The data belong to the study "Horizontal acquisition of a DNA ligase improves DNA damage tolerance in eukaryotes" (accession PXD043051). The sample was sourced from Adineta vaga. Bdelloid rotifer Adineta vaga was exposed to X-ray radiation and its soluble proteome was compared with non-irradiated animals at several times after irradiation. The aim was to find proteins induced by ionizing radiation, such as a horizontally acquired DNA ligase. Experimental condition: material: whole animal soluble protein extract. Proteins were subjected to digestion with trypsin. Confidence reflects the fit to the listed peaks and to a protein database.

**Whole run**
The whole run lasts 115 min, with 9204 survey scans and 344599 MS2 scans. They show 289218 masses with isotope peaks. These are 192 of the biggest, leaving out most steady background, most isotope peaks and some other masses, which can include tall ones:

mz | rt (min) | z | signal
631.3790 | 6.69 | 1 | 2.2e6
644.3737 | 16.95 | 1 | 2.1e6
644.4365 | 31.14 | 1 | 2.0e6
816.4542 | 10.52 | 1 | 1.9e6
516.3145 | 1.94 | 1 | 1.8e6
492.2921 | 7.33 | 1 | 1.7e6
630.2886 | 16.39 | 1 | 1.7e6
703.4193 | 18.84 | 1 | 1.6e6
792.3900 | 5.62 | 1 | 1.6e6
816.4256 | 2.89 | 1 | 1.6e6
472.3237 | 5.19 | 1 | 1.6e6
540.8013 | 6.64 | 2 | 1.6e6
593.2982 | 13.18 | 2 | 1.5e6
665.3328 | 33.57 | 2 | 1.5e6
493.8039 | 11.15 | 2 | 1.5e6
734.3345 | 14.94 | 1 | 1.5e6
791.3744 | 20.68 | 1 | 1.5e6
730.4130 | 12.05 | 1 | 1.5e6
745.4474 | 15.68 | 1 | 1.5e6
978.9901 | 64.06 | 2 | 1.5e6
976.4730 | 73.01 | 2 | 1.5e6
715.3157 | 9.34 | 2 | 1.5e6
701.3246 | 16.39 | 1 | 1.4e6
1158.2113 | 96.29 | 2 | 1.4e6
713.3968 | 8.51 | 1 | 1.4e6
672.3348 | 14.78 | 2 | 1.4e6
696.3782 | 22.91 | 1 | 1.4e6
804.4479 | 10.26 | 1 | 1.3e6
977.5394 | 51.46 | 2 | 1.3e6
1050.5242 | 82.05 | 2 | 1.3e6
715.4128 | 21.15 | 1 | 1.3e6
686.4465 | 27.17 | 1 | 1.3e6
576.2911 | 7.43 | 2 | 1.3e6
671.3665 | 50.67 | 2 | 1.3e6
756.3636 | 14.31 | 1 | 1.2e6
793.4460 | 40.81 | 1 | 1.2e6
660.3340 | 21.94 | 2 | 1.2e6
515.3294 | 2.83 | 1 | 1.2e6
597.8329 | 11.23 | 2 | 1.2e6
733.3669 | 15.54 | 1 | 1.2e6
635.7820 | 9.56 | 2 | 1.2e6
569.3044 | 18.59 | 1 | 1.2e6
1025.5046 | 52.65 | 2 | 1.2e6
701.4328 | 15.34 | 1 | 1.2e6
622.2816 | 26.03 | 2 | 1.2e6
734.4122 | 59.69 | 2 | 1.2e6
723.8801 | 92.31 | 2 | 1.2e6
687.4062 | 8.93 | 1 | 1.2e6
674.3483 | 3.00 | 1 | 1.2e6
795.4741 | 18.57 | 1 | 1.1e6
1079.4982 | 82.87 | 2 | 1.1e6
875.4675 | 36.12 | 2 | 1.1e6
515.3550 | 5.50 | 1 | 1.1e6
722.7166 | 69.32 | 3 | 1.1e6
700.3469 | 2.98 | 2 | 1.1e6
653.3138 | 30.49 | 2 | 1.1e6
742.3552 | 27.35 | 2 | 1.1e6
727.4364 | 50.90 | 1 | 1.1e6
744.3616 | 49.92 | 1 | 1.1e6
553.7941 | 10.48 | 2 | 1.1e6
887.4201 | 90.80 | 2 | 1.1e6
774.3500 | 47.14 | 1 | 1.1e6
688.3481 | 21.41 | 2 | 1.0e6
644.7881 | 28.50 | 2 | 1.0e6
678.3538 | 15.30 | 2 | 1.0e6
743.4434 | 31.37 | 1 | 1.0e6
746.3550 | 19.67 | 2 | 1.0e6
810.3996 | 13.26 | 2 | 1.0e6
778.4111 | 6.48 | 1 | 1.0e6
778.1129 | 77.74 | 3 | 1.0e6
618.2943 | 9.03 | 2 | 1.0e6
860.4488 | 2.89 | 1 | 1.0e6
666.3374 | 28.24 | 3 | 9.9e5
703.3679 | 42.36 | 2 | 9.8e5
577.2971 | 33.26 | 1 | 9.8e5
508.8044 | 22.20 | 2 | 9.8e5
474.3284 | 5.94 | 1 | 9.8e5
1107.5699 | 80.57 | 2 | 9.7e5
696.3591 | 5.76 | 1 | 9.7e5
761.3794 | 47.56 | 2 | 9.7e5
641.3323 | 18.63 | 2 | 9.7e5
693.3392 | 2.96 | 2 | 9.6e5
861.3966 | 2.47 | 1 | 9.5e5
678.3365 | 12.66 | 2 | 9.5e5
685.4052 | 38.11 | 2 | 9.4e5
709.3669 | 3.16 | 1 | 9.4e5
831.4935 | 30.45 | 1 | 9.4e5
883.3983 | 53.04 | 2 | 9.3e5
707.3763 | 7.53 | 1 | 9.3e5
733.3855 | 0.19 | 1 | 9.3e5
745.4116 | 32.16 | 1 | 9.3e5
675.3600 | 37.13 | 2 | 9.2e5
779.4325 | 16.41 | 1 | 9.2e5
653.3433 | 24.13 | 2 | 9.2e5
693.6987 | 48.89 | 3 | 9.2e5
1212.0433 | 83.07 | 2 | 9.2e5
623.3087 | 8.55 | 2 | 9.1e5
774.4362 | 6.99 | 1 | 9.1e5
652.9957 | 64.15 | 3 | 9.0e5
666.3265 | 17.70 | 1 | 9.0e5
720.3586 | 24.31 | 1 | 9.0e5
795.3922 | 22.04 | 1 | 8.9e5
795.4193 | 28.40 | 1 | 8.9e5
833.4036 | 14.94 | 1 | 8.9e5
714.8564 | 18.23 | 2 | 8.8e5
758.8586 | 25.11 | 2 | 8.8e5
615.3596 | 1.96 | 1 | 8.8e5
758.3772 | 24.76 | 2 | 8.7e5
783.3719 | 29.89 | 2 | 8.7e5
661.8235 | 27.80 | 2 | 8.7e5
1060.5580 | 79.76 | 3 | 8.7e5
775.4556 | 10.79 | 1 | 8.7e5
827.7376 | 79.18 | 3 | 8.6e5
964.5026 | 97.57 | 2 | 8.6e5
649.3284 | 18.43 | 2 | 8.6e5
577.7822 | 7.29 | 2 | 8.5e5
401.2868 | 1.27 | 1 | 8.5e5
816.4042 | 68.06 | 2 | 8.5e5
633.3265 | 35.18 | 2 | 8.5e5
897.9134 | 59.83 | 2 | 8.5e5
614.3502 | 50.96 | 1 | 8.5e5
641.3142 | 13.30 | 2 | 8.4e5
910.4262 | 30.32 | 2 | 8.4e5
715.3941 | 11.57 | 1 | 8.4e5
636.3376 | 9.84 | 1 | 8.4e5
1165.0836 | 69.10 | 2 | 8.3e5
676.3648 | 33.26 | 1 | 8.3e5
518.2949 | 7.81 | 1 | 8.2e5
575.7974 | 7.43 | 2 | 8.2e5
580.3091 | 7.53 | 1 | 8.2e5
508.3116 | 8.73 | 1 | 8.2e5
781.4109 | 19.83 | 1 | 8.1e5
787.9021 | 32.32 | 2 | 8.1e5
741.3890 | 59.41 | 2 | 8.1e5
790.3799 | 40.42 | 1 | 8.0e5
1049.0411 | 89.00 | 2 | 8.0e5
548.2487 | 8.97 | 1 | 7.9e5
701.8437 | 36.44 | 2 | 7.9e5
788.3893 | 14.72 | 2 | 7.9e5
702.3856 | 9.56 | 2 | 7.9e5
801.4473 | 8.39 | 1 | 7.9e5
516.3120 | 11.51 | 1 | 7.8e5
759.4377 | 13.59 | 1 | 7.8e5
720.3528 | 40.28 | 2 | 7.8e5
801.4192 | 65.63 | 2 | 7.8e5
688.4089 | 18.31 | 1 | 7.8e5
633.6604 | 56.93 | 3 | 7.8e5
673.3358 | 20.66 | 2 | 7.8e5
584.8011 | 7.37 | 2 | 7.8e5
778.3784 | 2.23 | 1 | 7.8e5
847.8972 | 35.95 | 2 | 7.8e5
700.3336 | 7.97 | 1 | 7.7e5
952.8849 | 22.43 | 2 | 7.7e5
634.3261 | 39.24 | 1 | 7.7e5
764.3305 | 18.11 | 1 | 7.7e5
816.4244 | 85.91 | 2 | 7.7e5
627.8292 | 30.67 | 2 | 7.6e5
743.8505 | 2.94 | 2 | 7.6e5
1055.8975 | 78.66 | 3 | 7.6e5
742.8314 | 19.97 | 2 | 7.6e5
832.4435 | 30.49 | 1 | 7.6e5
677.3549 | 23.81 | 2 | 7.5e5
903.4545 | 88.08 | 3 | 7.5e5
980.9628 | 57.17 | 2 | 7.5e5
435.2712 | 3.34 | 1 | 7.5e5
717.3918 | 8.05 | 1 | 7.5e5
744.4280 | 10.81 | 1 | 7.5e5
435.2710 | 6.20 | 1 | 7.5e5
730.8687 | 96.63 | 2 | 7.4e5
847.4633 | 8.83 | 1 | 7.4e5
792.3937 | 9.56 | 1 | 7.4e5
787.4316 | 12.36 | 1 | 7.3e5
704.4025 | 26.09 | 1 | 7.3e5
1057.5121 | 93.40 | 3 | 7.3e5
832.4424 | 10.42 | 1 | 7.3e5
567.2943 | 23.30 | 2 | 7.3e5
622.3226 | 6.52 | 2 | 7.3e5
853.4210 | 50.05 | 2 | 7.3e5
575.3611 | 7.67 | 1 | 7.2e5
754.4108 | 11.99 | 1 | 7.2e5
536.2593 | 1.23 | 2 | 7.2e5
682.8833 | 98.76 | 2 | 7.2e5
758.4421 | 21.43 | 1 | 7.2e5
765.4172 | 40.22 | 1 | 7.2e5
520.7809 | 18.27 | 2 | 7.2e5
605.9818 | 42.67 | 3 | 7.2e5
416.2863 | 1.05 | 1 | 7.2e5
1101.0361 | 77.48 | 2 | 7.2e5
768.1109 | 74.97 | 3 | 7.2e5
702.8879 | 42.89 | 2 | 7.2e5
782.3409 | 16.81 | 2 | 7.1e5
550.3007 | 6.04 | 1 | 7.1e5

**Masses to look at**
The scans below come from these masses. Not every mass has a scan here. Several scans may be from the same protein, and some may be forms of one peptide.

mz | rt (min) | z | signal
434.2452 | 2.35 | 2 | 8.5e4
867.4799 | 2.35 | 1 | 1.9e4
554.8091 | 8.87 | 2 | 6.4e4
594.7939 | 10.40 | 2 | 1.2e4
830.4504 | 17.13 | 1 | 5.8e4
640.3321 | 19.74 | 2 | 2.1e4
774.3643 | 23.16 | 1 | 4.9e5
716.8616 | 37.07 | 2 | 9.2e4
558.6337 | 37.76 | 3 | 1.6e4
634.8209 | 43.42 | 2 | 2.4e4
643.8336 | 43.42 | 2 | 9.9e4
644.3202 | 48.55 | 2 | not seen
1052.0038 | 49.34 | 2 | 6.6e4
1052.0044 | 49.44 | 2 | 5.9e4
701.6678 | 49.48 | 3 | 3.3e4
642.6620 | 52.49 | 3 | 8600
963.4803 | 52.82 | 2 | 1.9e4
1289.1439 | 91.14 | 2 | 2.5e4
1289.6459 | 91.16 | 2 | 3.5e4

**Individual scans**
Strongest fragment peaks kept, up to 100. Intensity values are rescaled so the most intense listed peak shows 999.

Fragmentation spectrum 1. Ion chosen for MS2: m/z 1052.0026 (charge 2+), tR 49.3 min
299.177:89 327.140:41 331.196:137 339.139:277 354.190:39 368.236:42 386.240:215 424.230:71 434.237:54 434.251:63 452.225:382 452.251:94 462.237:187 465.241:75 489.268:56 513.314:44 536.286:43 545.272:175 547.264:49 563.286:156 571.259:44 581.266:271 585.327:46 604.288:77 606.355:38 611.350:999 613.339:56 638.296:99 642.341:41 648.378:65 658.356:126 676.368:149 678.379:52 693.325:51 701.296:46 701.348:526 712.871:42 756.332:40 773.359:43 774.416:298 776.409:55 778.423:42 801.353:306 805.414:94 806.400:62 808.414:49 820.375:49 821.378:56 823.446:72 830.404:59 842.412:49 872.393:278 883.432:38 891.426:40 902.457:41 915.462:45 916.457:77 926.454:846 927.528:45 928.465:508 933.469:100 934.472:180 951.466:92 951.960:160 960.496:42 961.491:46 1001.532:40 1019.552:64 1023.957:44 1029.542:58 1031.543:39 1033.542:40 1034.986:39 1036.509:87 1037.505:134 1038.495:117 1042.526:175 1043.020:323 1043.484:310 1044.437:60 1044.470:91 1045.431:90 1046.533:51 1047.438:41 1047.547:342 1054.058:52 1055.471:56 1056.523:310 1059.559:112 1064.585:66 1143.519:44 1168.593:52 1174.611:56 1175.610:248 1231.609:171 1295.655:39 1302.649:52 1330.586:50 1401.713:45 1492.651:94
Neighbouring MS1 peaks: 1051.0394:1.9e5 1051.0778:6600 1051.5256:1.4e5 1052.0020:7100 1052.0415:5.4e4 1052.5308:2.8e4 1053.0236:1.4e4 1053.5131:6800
Interpretation: SNHIEGYAGDVWYPQPAAK, very strong
From: Formate dehydrogenase (XAT740_LOCUS43015, A0A815X3E6, Adineta ricciae)
Fragment assignments:
b3: 339.139
y4: 386.240
a4: 424.230
b4: 452.225
b5: 581.266
y6: 611.350
b6: 638.296
a7: 773.359
y7: 774.416
b7: 801.353
b8: 872.393
y17(2+): 951.466
y17(2+) M+1: 951.960
y8: 960.496
y8 M+1: 961.491
y9-17: 1042.526
prec-17(2+): 1043.484
b10: 1044.437
y9: 1059.559
b11: 1143.519
y11: 1231.609
y12: 1302.649
b13: 1492.651
Likely co-fragmented peptide: IGQYTIEQIQPQPDGTPSK [z=2] - y3 331.196, b4 462.237, y5 489.268, b5 563.286, b6 676.368, y7 701.348, b7 805.414, y9 926.454, b8 933.469, b10 1174.611, y12 1295.655

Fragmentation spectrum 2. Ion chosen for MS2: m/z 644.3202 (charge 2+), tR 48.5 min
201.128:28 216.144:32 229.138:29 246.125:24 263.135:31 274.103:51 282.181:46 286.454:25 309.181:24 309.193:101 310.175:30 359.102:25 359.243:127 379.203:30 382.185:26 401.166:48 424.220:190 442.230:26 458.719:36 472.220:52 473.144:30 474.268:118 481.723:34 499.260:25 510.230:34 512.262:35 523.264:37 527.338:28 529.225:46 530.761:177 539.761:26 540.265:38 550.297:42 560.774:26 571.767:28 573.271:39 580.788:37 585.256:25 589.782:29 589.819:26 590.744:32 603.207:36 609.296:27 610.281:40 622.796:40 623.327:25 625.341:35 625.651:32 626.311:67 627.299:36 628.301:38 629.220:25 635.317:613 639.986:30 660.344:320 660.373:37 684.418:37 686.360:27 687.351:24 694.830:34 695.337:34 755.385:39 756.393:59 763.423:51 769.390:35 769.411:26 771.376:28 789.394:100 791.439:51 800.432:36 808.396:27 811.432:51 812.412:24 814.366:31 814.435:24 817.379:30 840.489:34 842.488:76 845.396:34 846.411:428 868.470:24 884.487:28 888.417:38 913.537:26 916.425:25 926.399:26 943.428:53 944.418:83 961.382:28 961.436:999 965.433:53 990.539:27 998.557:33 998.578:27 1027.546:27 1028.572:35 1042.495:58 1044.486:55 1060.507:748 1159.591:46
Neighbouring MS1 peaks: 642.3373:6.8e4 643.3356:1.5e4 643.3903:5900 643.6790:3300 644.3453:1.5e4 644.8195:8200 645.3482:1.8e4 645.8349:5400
Interpretation: QVVN[Deamidated]GEWDIAR, very strong
From: Formate dehydrogenase (XAT740_LOCUS43015, A0A815X3E6, Adineta ricciae)
Fragment assignments:
b3-18: 309.193
b3-17: 310.175
y3: 359.243
int(VN[Deamidated]GE): 401.166
b4-18: 424.220
b4: 442.230
y8-18(2+): 472.220
y4: 474.268
b5: 499.260
y9(2+): 530.761
y10-17(2+): 571.767
b6-18: 610.281
b6: 628.301
prec-18(2+): 635.317
y5: 660.344
y6-18: 771.376
y6: 789.394
b7: 814.366
y7: 846.411
y8-18: 943.428
y8-17: 944.418
y8: 961.436
b9: 1042.495
y9: 1060.507
y10: 1159.591

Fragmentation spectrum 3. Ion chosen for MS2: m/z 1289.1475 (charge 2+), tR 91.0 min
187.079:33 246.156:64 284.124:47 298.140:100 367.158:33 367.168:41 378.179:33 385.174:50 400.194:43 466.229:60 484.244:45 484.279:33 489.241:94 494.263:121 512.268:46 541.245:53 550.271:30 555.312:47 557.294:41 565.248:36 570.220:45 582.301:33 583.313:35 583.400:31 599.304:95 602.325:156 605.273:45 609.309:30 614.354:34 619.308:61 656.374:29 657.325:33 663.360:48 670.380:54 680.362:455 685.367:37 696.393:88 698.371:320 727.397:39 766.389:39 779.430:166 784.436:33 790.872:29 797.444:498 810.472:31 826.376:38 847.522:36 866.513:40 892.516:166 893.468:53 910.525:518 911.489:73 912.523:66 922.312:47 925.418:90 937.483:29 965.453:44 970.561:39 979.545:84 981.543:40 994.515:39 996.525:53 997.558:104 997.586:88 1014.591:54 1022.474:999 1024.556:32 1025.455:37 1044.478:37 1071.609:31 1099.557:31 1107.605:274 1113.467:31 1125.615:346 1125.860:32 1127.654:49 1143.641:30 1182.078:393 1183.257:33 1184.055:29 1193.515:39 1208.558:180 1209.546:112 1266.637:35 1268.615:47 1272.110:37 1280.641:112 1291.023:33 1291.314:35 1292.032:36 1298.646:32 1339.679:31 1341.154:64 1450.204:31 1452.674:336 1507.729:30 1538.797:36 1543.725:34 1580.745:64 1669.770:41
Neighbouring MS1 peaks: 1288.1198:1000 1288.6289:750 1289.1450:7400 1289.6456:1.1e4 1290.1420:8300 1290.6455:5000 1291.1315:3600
Interpretation: VLPEASVVISQPFWPC[Carbamidomethyl]YLDQAR with an M+2 precursor, moderate
From: Formate dehydrogenase (XAT740_LOCUS43015, A0A815X3E6, Adineta ricciae), if the peptide is right
Fragment assignments:
y2: 246.156
int(PEA): 298.140
int(PEAS): 385.174
int(PEASV): 484.244
y4: 489.241
int(PEASVV): 583.313
y5: 602.325
b7: 696.393
y12(2+): 790.872
y7: 925.418
y8: 1022.474
y20(2+): 1182.078
y9: 1208.558
y11: 1452.674
y12: 1580.745

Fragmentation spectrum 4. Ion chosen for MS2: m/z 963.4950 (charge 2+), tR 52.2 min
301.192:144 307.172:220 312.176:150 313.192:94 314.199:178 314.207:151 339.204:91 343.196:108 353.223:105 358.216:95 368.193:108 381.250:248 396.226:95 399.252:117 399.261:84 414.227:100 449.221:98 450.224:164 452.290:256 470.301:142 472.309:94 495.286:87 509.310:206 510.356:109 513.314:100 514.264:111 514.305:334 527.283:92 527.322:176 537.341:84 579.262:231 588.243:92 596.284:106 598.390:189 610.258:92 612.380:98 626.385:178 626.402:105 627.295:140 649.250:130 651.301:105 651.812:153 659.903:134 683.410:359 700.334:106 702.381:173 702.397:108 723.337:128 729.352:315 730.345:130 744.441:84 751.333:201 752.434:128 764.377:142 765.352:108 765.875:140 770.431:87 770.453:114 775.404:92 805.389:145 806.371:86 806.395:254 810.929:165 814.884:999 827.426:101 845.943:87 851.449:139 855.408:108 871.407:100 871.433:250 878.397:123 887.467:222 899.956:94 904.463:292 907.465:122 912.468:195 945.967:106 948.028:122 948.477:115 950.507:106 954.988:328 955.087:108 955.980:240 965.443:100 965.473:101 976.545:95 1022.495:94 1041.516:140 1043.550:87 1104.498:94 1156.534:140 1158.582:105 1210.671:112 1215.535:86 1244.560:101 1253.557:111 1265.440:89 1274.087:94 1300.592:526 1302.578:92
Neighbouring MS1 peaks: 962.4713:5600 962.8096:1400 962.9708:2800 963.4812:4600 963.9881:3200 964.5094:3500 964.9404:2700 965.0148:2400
Interpretation: LAITAGVGSDHVNLEAAC[Carbamidomethyl]K, very strong
From: Formate dehydrogenase (XAT740_LOCUS43015, A0A815X3E6, Adineta ricciae)
Fragment assignments:
int(ITAG): 343.196
b4-18: 381.250
b4: 399.261
y4: 449.221
b5-18: 452.290
b5: 470.301
b6-18: 509.310
b6: 527.322
a7: 598.390
b7: 626.385
b8: 683.410
y13(2+): 700.334
b9-18: 752.434
y15(2+): 764.377
b9: 770.431
y7: 805.389
y16-17(2+): 806.371
y16(2+): 814.884
y17(2+): 871.433
y8: 904.463
prec-17(2+): 954.988
y9: 1041.516
y10: 1156.534
y12: 1300.592

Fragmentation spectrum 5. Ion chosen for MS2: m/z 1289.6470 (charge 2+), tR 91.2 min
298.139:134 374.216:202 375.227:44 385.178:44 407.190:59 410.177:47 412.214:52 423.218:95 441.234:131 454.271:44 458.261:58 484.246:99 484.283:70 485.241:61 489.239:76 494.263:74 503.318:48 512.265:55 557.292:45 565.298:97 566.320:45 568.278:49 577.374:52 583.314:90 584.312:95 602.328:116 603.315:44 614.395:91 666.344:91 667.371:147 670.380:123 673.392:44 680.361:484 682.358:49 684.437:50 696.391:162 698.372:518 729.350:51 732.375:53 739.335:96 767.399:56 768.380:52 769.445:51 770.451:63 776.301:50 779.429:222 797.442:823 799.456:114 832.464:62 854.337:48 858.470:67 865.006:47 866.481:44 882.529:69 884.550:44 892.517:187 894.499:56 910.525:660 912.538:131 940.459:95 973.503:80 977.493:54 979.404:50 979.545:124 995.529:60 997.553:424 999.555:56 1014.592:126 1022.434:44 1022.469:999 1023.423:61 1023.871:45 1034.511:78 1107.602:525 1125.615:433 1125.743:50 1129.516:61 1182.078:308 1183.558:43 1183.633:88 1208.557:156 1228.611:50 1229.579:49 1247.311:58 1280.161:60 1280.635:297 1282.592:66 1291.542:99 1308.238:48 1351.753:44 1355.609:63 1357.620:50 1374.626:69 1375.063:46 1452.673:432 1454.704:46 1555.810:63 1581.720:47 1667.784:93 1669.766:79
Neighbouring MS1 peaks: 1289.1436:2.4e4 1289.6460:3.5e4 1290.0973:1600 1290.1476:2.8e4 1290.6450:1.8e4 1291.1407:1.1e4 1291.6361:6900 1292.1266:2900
Interpretation: VLPEASVVISQPFWPC[Carbamidomethyl]YLDQAR with an M+3 precursor, moderate / VLPEASVVISQ[Deamidated]PFWPC[Carbamidomethyl]YLDQAR with an M+2 precursor, very weak
The 1 Da shift has two readings: isotope or deamidation.
From: Formate dehydrogenase (XAT740_LOCUS43015, A0A815X3E6, Adineta ricciae)
Fragment assignments (best match):
int(PEA): 298.139
y3: 374.216
y4: 489.239
y5-18: 584.312
y5: 602.328
b7: 696.391
y15(2+): 940.459
y8: 1022.469
y20(2+): 1182.078
y9: 1208.557
y10: 1355.609
y11: 1452.673
y13: 1667.784

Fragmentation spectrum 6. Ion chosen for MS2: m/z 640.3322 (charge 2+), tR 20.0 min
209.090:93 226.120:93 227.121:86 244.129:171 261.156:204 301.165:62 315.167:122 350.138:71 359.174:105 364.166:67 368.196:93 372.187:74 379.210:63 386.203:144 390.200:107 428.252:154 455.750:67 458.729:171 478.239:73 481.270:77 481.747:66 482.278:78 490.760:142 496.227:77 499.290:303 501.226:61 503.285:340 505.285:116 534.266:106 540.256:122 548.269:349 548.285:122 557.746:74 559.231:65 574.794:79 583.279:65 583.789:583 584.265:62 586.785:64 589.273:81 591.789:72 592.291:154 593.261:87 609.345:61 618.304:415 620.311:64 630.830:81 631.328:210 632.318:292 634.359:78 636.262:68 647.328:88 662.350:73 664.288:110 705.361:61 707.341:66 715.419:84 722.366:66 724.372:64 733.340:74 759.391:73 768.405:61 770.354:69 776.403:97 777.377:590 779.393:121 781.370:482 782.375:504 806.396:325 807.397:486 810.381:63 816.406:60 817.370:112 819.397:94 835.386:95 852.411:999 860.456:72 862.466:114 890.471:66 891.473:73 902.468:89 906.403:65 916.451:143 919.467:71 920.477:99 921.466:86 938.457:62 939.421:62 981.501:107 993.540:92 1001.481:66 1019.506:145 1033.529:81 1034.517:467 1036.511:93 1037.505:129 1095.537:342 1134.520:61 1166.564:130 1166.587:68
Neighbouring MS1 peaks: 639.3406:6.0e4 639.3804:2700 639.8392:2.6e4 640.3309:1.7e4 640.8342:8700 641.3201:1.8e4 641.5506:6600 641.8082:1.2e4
Interpretation: IADKAYDLENK, very strong
From: Formate dehydrogenase (XAT740_LOCUS43015, A0A815X3E6, Adineta ricciae)
Fragment assignments:
y2-17: 244.129
y2: 261.156
int(ADK): 315.167
int(AYD): 350.138
y3-18: 372.187
int(ADKA): 386.203
y3: 390.200
b4: 428.252
b5-18: 481.270
y8-18(2+): 481.747
y8(2+): 490.760
b5: 499.290
y4: 503.285
y9(2+): 548.269
y10(2+): 583.789
y5: 618.304
prec-18(2+): 631.328
a6: 634.359
b6: 662.350
b7: 777.377
y6: 781.370
y7-17: 835.386
y7: 852.411
a8: 862.466
b8: 890.471
b8 M+1: 891.473
b9-18: 1001.481
b9: 1019.506
y9: 1095.537
y10: 1166.564

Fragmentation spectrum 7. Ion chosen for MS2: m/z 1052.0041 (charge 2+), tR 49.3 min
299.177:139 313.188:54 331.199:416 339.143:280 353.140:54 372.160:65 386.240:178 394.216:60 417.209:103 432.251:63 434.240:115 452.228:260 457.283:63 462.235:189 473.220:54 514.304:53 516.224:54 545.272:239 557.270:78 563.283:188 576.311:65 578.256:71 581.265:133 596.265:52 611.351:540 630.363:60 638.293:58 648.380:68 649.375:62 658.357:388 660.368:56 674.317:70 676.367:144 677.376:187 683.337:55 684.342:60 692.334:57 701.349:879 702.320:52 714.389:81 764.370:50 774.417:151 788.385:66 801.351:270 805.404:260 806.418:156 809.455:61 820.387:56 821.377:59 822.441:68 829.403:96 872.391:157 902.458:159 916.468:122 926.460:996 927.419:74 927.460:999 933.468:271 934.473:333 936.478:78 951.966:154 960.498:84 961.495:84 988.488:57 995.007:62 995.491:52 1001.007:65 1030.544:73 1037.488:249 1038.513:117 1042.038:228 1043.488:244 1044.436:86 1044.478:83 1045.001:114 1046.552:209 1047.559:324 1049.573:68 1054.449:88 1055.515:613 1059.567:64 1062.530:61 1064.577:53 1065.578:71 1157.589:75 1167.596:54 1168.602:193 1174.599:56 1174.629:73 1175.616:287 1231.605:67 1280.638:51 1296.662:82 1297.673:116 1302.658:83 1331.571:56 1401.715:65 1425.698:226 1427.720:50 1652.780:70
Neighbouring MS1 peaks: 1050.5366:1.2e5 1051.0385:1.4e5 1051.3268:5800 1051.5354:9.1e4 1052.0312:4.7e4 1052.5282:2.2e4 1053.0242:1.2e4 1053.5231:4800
The same precursor as scan 1 and at about the same time. Shared peaks include that scan's b10, y4, y6, y7, y8, y9, y11 and y12.
Interpretation: SNHIEGYAGDVWYPQPAAK, very strong
From: Formate dehydrogenase (XAT740_LOCUS43015, A0A815X3E6, Adineta ricciae)
Fragment assignments:
b3: 339.143
y4: 386.240
b4: 452.228
y5: 514.304
b5: 581.265
y6: 611.351
b6: 638.293
y7: 774.417
b7: 801.351
b8: 872.391
y8: 960.498
y8 M+1: 961.495
prec-17(2+): 1043.488
b10: 1044.436
y9: 1059.567
y10: 1174.599
y11: 1231.605
y12: 1302.658
Likely co-fragmented peptide: IGQYTIEQIQPQPDGTPSK [z=2] - y3 331.199, b4 462.235, b5 563.283, b6 676.367, y7 701.349, y8 829.403, y9 926.460, b8 933.468, b9 1046.552

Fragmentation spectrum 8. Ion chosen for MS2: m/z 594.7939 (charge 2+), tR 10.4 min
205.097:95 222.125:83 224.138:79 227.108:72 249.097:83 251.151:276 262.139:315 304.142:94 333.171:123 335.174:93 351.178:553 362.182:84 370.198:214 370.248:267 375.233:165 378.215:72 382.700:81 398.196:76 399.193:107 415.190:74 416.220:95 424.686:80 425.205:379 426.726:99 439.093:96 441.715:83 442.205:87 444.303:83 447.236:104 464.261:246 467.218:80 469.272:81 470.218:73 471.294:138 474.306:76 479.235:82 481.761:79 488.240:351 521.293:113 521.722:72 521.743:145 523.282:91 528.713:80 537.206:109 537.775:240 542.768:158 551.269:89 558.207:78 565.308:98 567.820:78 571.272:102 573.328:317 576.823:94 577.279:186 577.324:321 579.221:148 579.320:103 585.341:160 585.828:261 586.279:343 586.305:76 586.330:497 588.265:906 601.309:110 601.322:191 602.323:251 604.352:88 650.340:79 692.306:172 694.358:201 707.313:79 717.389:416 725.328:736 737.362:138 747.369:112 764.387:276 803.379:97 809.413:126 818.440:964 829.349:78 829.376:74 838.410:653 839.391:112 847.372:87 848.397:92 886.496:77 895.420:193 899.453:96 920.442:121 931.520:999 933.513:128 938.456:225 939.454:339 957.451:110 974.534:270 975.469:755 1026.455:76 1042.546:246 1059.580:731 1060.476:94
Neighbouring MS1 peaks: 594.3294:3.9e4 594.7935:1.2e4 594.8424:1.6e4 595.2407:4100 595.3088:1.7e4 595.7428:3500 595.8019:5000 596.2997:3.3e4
Interpretation: NVHLHYYDK, very strong
From: Formate dehydrogenase (XAT740_LOCUS43015, A0A815X3E6, Adineta ricciae)
Fragment assignments:
y2: 262.139
b3-18: 333.171
b3: 351.178
b6(2+): 382.700
y3: 425.205
b4-17: 447.236
b4: 464.261
y7-18(2+): 479.235
y7(2+): 488.240
b8(2+): 521.743
y8(2+): 537.775
a5: 573.328
int(LHYY): 577.279
int(HYYD): 579.221
prec-17(2+): 586.279
y4: 588.265
b5: 601.322
y5-18: 707.313
y5: 725.328
b6-17: 747.369
b6: 764.387
y6: 838.410
y7-18: 957.451
y7: 975.469

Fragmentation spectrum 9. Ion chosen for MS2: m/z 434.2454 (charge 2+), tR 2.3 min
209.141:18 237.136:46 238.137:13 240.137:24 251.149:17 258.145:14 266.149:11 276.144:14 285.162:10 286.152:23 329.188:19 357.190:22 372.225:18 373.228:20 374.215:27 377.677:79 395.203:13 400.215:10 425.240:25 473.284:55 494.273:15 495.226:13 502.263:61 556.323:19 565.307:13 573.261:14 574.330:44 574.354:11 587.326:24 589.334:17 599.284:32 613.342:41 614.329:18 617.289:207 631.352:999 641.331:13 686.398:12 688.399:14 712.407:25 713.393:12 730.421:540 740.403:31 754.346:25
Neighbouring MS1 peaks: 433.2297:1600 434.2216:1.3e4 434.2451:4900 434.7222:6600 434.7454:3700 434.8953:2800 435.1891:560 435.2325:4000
Interpretation: HVGTVAAGR, very strong
From: Formate dehydrogenase (XAT740_LOCUS43015, A0A815X3E6, Adineta ricciae)
Fragment assignments:
a2: 209.141
b2: 237.136
int(VGT-18): 240.137
int(VGT): 258.145
b3-18: 276.144
y3-17: 286.152
y4-17: 357.190
y4: 374.215
b4: 395.203
prec-18(2+): 425.240
y5: 473.284
b5: 494.273
y6-18: 556.323
b6: 565.307
y6: 574.330
y7-18: 613.342
y7-17: 614.329
y7: 631.352
y8-18: 712.407
y8-17: 713.393
y8: 730.421

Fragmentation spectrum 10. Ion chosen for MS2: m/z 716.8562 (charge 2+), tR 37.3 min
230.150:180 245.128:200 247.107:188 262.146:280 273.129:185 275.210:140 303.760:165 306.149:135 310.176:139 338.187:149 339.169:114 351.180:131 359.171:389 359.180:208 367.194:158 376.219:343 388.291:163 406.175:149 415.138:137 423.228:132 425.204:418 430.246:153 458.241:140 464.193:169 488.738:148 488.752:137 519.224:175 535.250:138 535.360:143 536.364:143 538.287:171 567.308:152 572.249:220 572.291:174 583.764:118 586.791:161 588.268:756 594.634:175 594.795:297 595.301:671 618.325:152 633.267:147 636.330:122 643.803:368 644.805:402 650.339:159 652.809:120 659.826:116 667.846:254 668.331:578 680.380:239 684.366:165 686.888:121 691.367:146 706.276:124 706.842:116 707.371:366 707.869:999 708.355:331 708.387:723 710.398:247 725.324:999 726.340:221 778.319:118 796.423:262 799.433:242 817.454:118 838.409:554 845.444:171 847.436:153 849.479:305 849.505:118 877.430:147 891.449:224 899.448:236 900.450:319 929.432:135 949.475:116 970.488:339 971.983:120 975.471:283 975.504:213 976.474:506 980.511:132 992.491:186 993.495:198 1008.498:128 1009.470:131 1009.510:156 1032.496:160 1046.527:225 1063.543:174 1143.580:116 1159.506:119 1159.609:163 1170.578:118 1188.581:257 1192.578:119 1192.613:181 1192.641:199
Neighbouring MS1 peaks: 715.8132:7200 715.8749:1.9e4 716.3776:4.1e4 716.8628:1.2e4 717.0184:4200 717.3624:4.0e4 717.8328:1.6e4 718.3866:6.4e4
Compared with scan 8, this peptide measures about 244.12 Da heavier. The peaks in common include scan 8's y3, y4, y5, y6 and y7. Shifted by that mass, divided by the ion's charge: scan 8's b3 to 595.301 (b5 here), b4 to 708.387 (b6 here), b5 to 845.444 (b7 here), b6 to 1008.498 (b8 here), b8(2+) to 643.803 (b10(2+) here).
Interpretation: PFNVHLHYYDK, very strong
From: Formate dehydrogenase (XAT740_LOCUS43015, A0A815X3E6, Adineta ricciae)
Fragment assignments:
b2: 245.128
int(NVH): 351.180
b3: 359.171
b7(2+): 423.228
y3: 425.204
a4: 430.246
b4: 458.241
int(HYY): 464.193
a5: 567.308
y4: 588.268
y9(2+): 594.795
b5: 595.301
b10(2+): 643.803
y10(2+): 668.331
b6: 708.387
y5: 725.324
a7: 817.454
y6: 838.409
b7: 845.444
y7: 975.471
a8: 980.511
b8: 1008.498
b8 M+1: 1009.510
y9-18: 1170.578
y9: 1188.581

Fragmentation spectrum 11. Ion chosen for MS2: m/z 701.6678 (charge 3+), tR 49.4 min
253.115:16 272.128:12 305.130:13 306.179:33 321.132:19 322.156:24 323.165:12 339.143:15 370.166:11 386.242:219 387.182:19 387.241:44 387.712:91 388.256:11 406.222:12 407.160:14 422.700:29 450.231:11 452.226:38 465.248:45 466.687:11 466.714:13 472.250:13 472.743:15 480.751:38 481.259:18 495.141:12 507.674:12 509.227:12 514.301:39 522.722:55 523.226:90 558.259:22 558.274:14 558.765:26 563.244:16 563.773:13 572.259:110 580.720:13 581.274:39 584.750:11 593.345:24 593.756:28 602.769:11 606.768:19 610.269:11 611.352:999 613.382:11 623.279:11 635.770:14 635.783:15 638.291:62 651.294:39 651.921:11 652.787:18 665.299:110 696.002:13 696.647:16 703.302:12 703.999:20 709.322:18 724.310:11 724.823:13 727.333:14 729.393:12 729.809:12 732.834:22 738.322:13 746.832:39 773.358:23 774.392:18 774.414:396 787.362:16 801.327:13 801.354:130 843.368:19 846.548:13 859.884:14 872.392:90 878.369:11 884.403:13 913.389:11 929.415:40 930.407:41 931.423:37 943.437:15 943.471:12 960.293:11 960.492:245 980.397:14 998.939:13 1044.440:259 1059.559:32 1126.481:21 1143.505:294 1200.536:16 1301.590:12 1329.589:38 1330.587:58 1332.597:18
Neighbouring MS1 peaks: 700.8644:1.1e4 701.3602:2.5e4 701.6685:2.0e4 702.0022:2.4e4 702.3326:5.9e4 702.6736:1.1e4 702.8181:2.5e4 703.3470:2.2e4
The same neutral mass as scan 1, at another charge and at about the same time. Shared peaks include scan 1's b8, b10, b11, y4, y6, y7, y8 and y9.
Interpretation: SNHIEGYAGDVWYPQPAAK, very strong
From: Formate dehydrogenase (XAT740_LOCUS43015, A0A815X3E6, Adineta ricciae)
Fragment assignments:
y6(2+): 306.179
b3-18: 321.132
b3: 339.143
y4: 386.242
y7(2+): 387.712
int(YAGD): 407.160
b4: 452.226
int(PQPAA): 465.248
y8(2+): 480.751
y5: 514.301
b10(2+): 522.722
b11(2+): 572.259
b5: 581.274
y6: 611.352
b6: 638.291
b12(2+): 665.299
prec-17(3+): 696.002
b13-17(2+): 738.322
b13(2+): 746.832
a7: 773.358
y7: 774.414
b7: 801.354
b8: 872.392
b9: 929.415
b17(2+): 943.437
y8-17: 943.471
y8: 960.492
b10: 1044.440
y9: 1059.559
b11-17: 1126.481
b11: 1143.505
a12: 1301.590
b12: 1329.589
b12 M+1: 1330.587

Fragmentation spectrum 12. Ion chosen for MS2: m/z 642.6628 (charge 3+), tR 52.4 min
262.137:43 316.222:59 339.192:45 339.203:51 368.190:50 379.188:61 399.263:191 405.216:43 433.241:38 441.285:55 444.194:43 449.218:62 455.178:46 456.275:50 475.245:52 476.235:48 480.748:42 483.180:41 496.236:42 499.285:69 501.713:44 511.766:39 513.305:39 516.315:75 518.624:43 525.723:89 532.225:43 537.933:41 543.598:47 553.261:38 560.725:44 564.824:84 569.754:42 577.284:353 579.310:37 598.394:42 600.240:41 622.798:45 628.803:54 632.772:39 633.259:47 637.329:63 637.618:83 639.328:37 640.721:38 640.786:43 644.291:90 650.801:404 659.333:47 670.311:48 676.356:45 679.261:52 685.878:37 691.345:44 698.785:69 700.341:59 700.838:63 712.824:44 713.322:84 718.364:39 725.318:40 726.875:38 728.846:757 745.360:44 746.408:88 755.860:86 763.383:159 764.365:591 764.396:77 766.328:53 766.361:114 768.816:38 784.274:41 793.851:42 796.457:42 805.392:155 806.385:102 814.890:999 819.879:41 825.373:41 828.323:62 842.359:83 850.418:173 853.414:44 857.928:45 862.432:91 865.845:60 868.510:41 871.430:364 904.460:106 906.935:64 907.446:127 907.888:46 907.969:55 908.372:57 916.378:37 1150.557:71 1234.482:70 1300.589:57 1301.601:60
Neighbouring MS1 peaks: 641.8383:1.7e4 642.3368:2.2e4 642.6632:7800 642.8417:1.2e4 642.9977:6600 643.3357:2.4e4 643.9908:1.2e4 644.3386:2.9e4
The same neutral mass as scan 4, at another charge and at about the same time. Recurring here: that scan's y4, y7, y8, y12, y13(2+), y15(2+), y16(2+) and y17(2+).
Interpretation: LAITAGVGSDHVNLEAAC[Carbamidomethyl]K, very strong
From: Formate dehydrogenase (XAT740_LOCUS43015, A0A815X3E6, Adineta ricciae)
Fragment assignments:
b4: 399.263
y4: 449.218
b11(2+): 511.766
y16(3+): 543.598
y12(2+): 650.801
y6: 691.345
y13(2+): 700.341
y13(2+) M+1: 700.838
y14(2+): 728.846
y15-17(2+): 755.860
y15(2+): 764.365
y7: 805.392
y16-17(2+): 806.385
y16(2+): 814.890
y17-18(2+): 862.432
y17(2+): 871.430
y8: 904.460
y12: 1300.589
y12 M+1: 1301.601

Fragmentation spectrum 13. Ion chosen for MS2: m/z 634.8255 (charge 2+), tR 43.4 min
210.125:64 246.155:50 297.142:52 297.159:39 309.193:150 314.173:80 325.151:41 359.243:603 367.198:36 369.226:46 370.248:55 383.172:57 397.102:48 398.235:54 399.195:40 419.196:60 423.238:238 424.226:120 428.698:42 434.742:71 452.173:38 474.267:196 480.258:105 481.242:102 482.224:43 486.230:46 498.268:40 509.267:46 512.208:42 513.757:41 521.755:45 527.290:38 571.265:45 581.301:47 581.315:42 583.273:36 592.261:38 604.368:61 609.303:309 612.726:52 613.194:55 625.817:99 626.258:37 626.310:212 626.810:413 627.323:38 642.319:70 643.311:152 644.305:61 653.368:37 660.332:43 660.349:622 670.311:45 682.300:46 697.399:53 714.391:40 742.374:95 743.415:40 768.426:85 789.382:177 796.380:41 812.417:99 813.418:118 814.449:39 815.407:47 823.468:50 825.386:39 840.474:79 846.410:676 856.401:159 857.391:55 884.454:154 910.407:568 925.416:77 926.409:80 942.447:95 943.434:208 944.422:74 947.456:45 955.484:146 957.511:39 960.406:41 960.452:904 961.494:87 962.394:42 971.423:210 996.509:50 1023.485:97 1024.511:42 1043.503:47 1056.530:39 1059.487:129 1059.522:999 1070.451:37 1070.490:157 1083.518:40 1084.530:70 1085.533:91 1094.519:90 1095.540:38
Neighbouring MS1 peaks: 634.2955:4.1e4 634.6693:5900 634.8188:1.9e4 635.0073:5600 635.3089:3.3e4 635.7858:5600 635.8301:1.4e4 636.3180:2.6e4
Interpretation: none found

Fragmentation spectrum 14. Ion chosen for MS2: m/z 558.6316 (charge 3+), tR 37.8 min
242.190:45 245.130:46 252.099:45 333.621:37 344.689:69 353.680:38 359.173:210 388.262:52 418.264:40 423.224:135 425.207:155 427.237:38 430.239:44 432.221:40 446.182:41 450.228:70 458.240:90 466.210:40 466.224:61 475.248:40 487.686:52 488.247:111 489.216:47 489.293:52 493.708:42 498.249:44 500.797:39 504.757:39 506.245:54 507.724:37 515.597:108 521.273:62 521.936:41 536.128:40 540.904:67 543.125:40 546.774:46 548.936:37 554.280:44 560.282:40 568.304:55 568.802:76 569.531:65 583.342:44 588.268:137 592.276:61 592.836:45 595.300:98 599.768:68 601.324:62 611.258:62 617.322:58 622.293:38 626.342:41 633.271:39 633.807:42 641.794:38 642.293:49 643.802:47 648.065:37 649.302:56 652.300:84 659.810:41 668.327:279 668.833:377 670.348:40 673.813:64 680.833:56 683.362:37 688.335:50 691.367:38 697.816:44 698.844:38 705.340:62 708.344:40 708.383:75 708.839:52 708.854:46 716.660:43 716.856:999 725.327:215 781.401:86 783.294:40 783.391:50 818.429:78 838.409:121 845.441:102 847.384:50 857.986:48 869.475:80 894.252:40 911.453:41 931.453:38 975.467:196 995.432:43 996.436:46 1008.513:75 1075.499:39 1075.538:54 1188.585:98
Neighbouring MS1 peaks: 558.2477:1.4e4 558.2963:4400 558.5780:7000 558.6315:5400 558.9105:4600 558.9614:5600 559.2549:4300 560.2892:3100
Against scan 10, this peptide measures about 241.18 Da heavier. Recurring here: that scan's y3, y4, y5, y6, y7, y9 and y10(2+).
Interpretation: LKPFNVHLHYYDK, very strong
From: Formate dehydrogenase (XAT740_LOCUS43015, A0A815X3E6, Adineta ricciae)
Fragment assignments:
b2: 242.190
int(PFN): 359.173
y3: 425.207
int(PFNV): 458.240
y7(2+): 488.247
int(FNVH): 498.249
y4: 588.268
int(PFNVH): 595.300
y10-17(2+): 659.810
y10(2+): 668.327
y10(2+) M+1: 668.833
y11-17(2+): 708.344
int(PFNVHL): 708.383
y11(2+): 716.856
y5: 725.327
y6: 838.409
y7: 975.467
y9: 1188.585

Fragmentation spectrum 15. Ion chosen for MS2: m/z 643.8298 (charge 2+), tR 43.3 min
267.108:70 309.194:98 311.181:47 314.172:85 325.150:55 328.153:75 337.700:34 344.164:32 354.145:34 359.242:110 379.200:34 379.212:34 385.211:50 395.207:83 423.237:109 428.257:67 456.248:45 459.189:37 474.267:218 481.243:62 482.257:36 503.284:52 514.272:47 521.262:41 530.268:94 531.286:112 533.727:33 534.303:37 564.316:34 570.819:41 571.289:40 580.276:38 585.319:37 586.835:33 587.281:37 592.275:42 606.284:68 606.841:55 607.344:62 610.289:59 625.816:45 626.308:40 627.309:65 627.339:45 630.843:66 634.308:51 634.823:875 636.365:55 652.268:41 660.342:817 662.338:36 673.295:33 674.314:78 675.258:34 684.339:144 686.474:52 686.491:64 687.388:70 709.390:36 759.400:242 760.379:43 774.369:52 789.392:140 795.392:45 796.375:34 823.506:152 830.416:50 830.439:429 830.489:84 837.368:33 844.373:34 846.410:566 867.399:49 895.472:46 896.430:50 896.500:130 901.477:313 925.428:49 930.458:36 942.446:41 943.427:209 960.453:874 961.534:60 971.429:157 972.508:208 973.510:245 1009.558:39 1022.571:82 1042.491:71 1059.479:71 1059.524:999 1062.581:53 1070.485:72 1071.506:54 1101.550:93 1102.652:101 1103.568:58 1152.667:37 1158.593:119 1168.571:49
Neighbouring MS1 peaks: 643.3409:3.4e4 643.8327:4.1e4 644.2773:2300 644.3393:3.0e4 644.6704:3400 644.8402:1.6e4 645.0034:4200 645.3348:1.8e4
Compared with scan 2, this peptide measures about 0.98 Da lighter. Recurring here: scan 2's y3, y4, y5, y6 and y7. Moved by the same mass, divided by the ion's charge: that scan's b6 to 627.309, y8 to 960.453, y9 to 1059.524, y9(2+) to 530.268, y10 to 1158.593.
Interpretation: QVVNGEWDIAR, very strong
From: Formate dehydrogenase (XAT740_LOCUS43015, A0A815X3E6, Adineta ricciae)
Fragment assignments:
b3-18: 309.194
y3: 359.242
b4-18: 423.237
y4: 474.267
b5-17: 481.243
y9-18(2+): 521.262
y9(2+): 530.268
y10-17(2+): 571.289
b6-17: 610.289
b6: 627.309
prec-18(2+): 634.823
y5: 660.342
y6: 789.392
y7: 846.410
y8-18: 942.446
y8-17: 943.427
y8: 960.453
y9-17: 1042.491
y9: 1059.524
y10: 1158.593

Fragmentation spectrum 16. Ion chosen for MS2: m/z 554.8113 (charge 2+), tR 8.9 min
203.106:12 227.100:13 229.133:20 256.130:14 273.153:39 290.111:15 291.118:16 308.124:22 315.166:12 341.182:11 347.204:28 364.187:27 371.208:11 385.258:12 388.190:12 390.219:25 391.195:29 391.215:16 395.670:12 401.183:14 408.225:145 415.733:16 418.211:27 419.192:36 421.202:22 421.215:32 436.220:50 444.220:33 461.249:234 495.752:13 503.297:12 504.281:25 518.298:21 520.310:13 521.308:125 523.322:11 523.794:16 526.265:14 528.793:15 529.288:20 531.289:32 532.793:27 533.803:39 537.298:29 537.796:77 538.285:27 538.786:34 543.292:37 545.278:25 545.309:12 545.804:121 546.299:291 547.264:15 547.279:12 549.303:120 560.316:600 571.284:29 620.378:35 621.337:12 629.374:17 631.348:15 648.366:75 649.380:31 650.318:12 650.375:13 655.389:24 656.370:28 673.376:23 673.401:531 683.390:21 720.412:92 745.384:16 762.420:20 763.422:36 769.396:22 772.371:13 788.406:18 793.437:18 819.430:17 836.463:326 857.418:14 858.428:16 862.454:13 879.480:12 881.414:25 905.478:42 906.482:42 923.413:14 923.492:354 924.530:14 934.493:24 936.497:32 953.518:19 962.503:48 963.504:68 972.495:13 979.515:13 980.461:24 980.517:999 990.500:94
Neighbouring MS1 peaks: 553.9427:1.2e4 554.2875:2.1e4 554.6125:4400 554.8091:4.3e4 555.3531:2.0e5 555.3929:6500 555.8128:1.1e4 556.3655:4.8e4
Interpretation: KGSYIVNTAR, very strong
From: Formate dehydrogenase (XAT740_LOCUS43015, A0A815X3E6, Adineta ricciae)
Fragment assignments:
y2-17: 229.133
b3-17: 256.130
b3: 273.153
int(GSY-18): 290.111
int(GSY): 308.124
int(VNT): 315.166
y3: 347.204
int(SYI): 364.187
a4: 408.225
b4-18: 418.211
b4-17: 419.192
b4: 436.220
y4-17: 444.220
y4: 461.249
a5: 521.308
b5-18: 531.289
y5-17: 543.292
prec-18(2+): 545.804
prec-17(2+): 546.299
b5: 549.303
y5: 560.316
a6: 620.378
b6-17: 631.348
b6: 648.366
y6-18: 655.389
y6-17: 656.370
y6: 673.401
b7-17: 745.384
b7: 762.420
y7-17: 819.430
y7: 836.463
y8-18: 905.478
y8-18 M+1: 906.482
y8: 923.492
b9: 934.493
y9-18: 962.503
y9: 980.517

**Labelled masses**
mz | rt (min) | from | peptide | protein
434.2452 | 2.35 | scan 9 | HVGTVAAGR | Formate dehydrogenase (A0A815X3E6)
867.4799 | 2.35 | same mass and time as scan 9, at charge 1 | HVGTVAAGR | Formate dehydrogenase (A0A815X3E6)
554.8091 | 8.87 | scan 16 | KGSYIVNTAR | Formate dehydrogenase (A0A815X3E6)
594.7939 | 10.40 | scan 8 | NVHLHYYDK | Formate dehydrogenase (A0A815X3E6)
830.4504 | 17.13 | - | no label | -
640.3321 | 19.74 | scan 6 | IADKAYDLENK | Formate dehydrogenase (A0A815X3E6)
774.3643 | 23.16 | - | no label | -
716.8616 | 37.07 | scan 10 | PFNVHLHYYDK | Formate dehydrogenase (A0A815X3E6)
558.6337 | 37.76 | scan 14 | LKPFNVHLHYYDK | Formate dehydrogenase (A0A815X3E6)
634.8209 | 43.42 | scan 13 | no label | -
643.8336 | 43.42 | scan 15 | QVVNGEWDIAR | Formate dehydrogenase (A0A815X3E6)
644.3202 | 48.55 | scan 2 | QVVN[Deamidated]GEWDIAR | Formate dehydrogenase (A0A815X3E6)
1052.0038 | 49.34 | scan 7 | SNHIEGYAGDVWYPQPAAK | Formate dehydrogenase (A0A815X3E6)
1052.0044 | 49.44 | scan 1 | SNHIEGYAGDVWYPQPAAK | Formate dehydrogenase (A0A815X3E6)
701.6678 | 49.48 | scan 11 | SNHIEGYAGDVWYPQPAAK | Formate dehydrogenase (A0A815X3E6)
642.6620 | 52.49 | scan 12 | LAITAGVGSDHVNLEAAC[Carbamidomethyl]K | Formate dehydrogenase (A0A815X3E6)
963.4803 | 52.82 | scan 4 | LAITAGVGSDHVNLEAAC[Carbamidomethyl]K | Formate dehydrogenase (A0A815X3E6)
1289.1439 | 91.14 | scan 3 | VLPEASVVISQPFWPC[Carbamidomethyl]YLDQAR with an M+2 precursor (uncertain) | Formate dehydrogenase (A0A815X3E6), if the peptide is right
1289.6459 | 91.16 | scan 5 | VLPEASVVISQPFWPC[Carbamidomethyl]YLDQAR with an M+3 precursor (uncertain) | Formate dehydrogenase (A0A815X3E6)

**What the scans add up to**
- Scans 1, 2, 4, 5, 6, 7, 8, 9, 10, 11, 12, 14, 15 and 16: 10 peptides of Formate dehydrogenase (XAT740_LOCUS43015, A0A815X3E6, Adineta ricciae). These scans cover residues 144-165, 174-192, 229-259, 268-280, 333-342 and 357-375 of its 449 residues. Scan 3 may belong here too.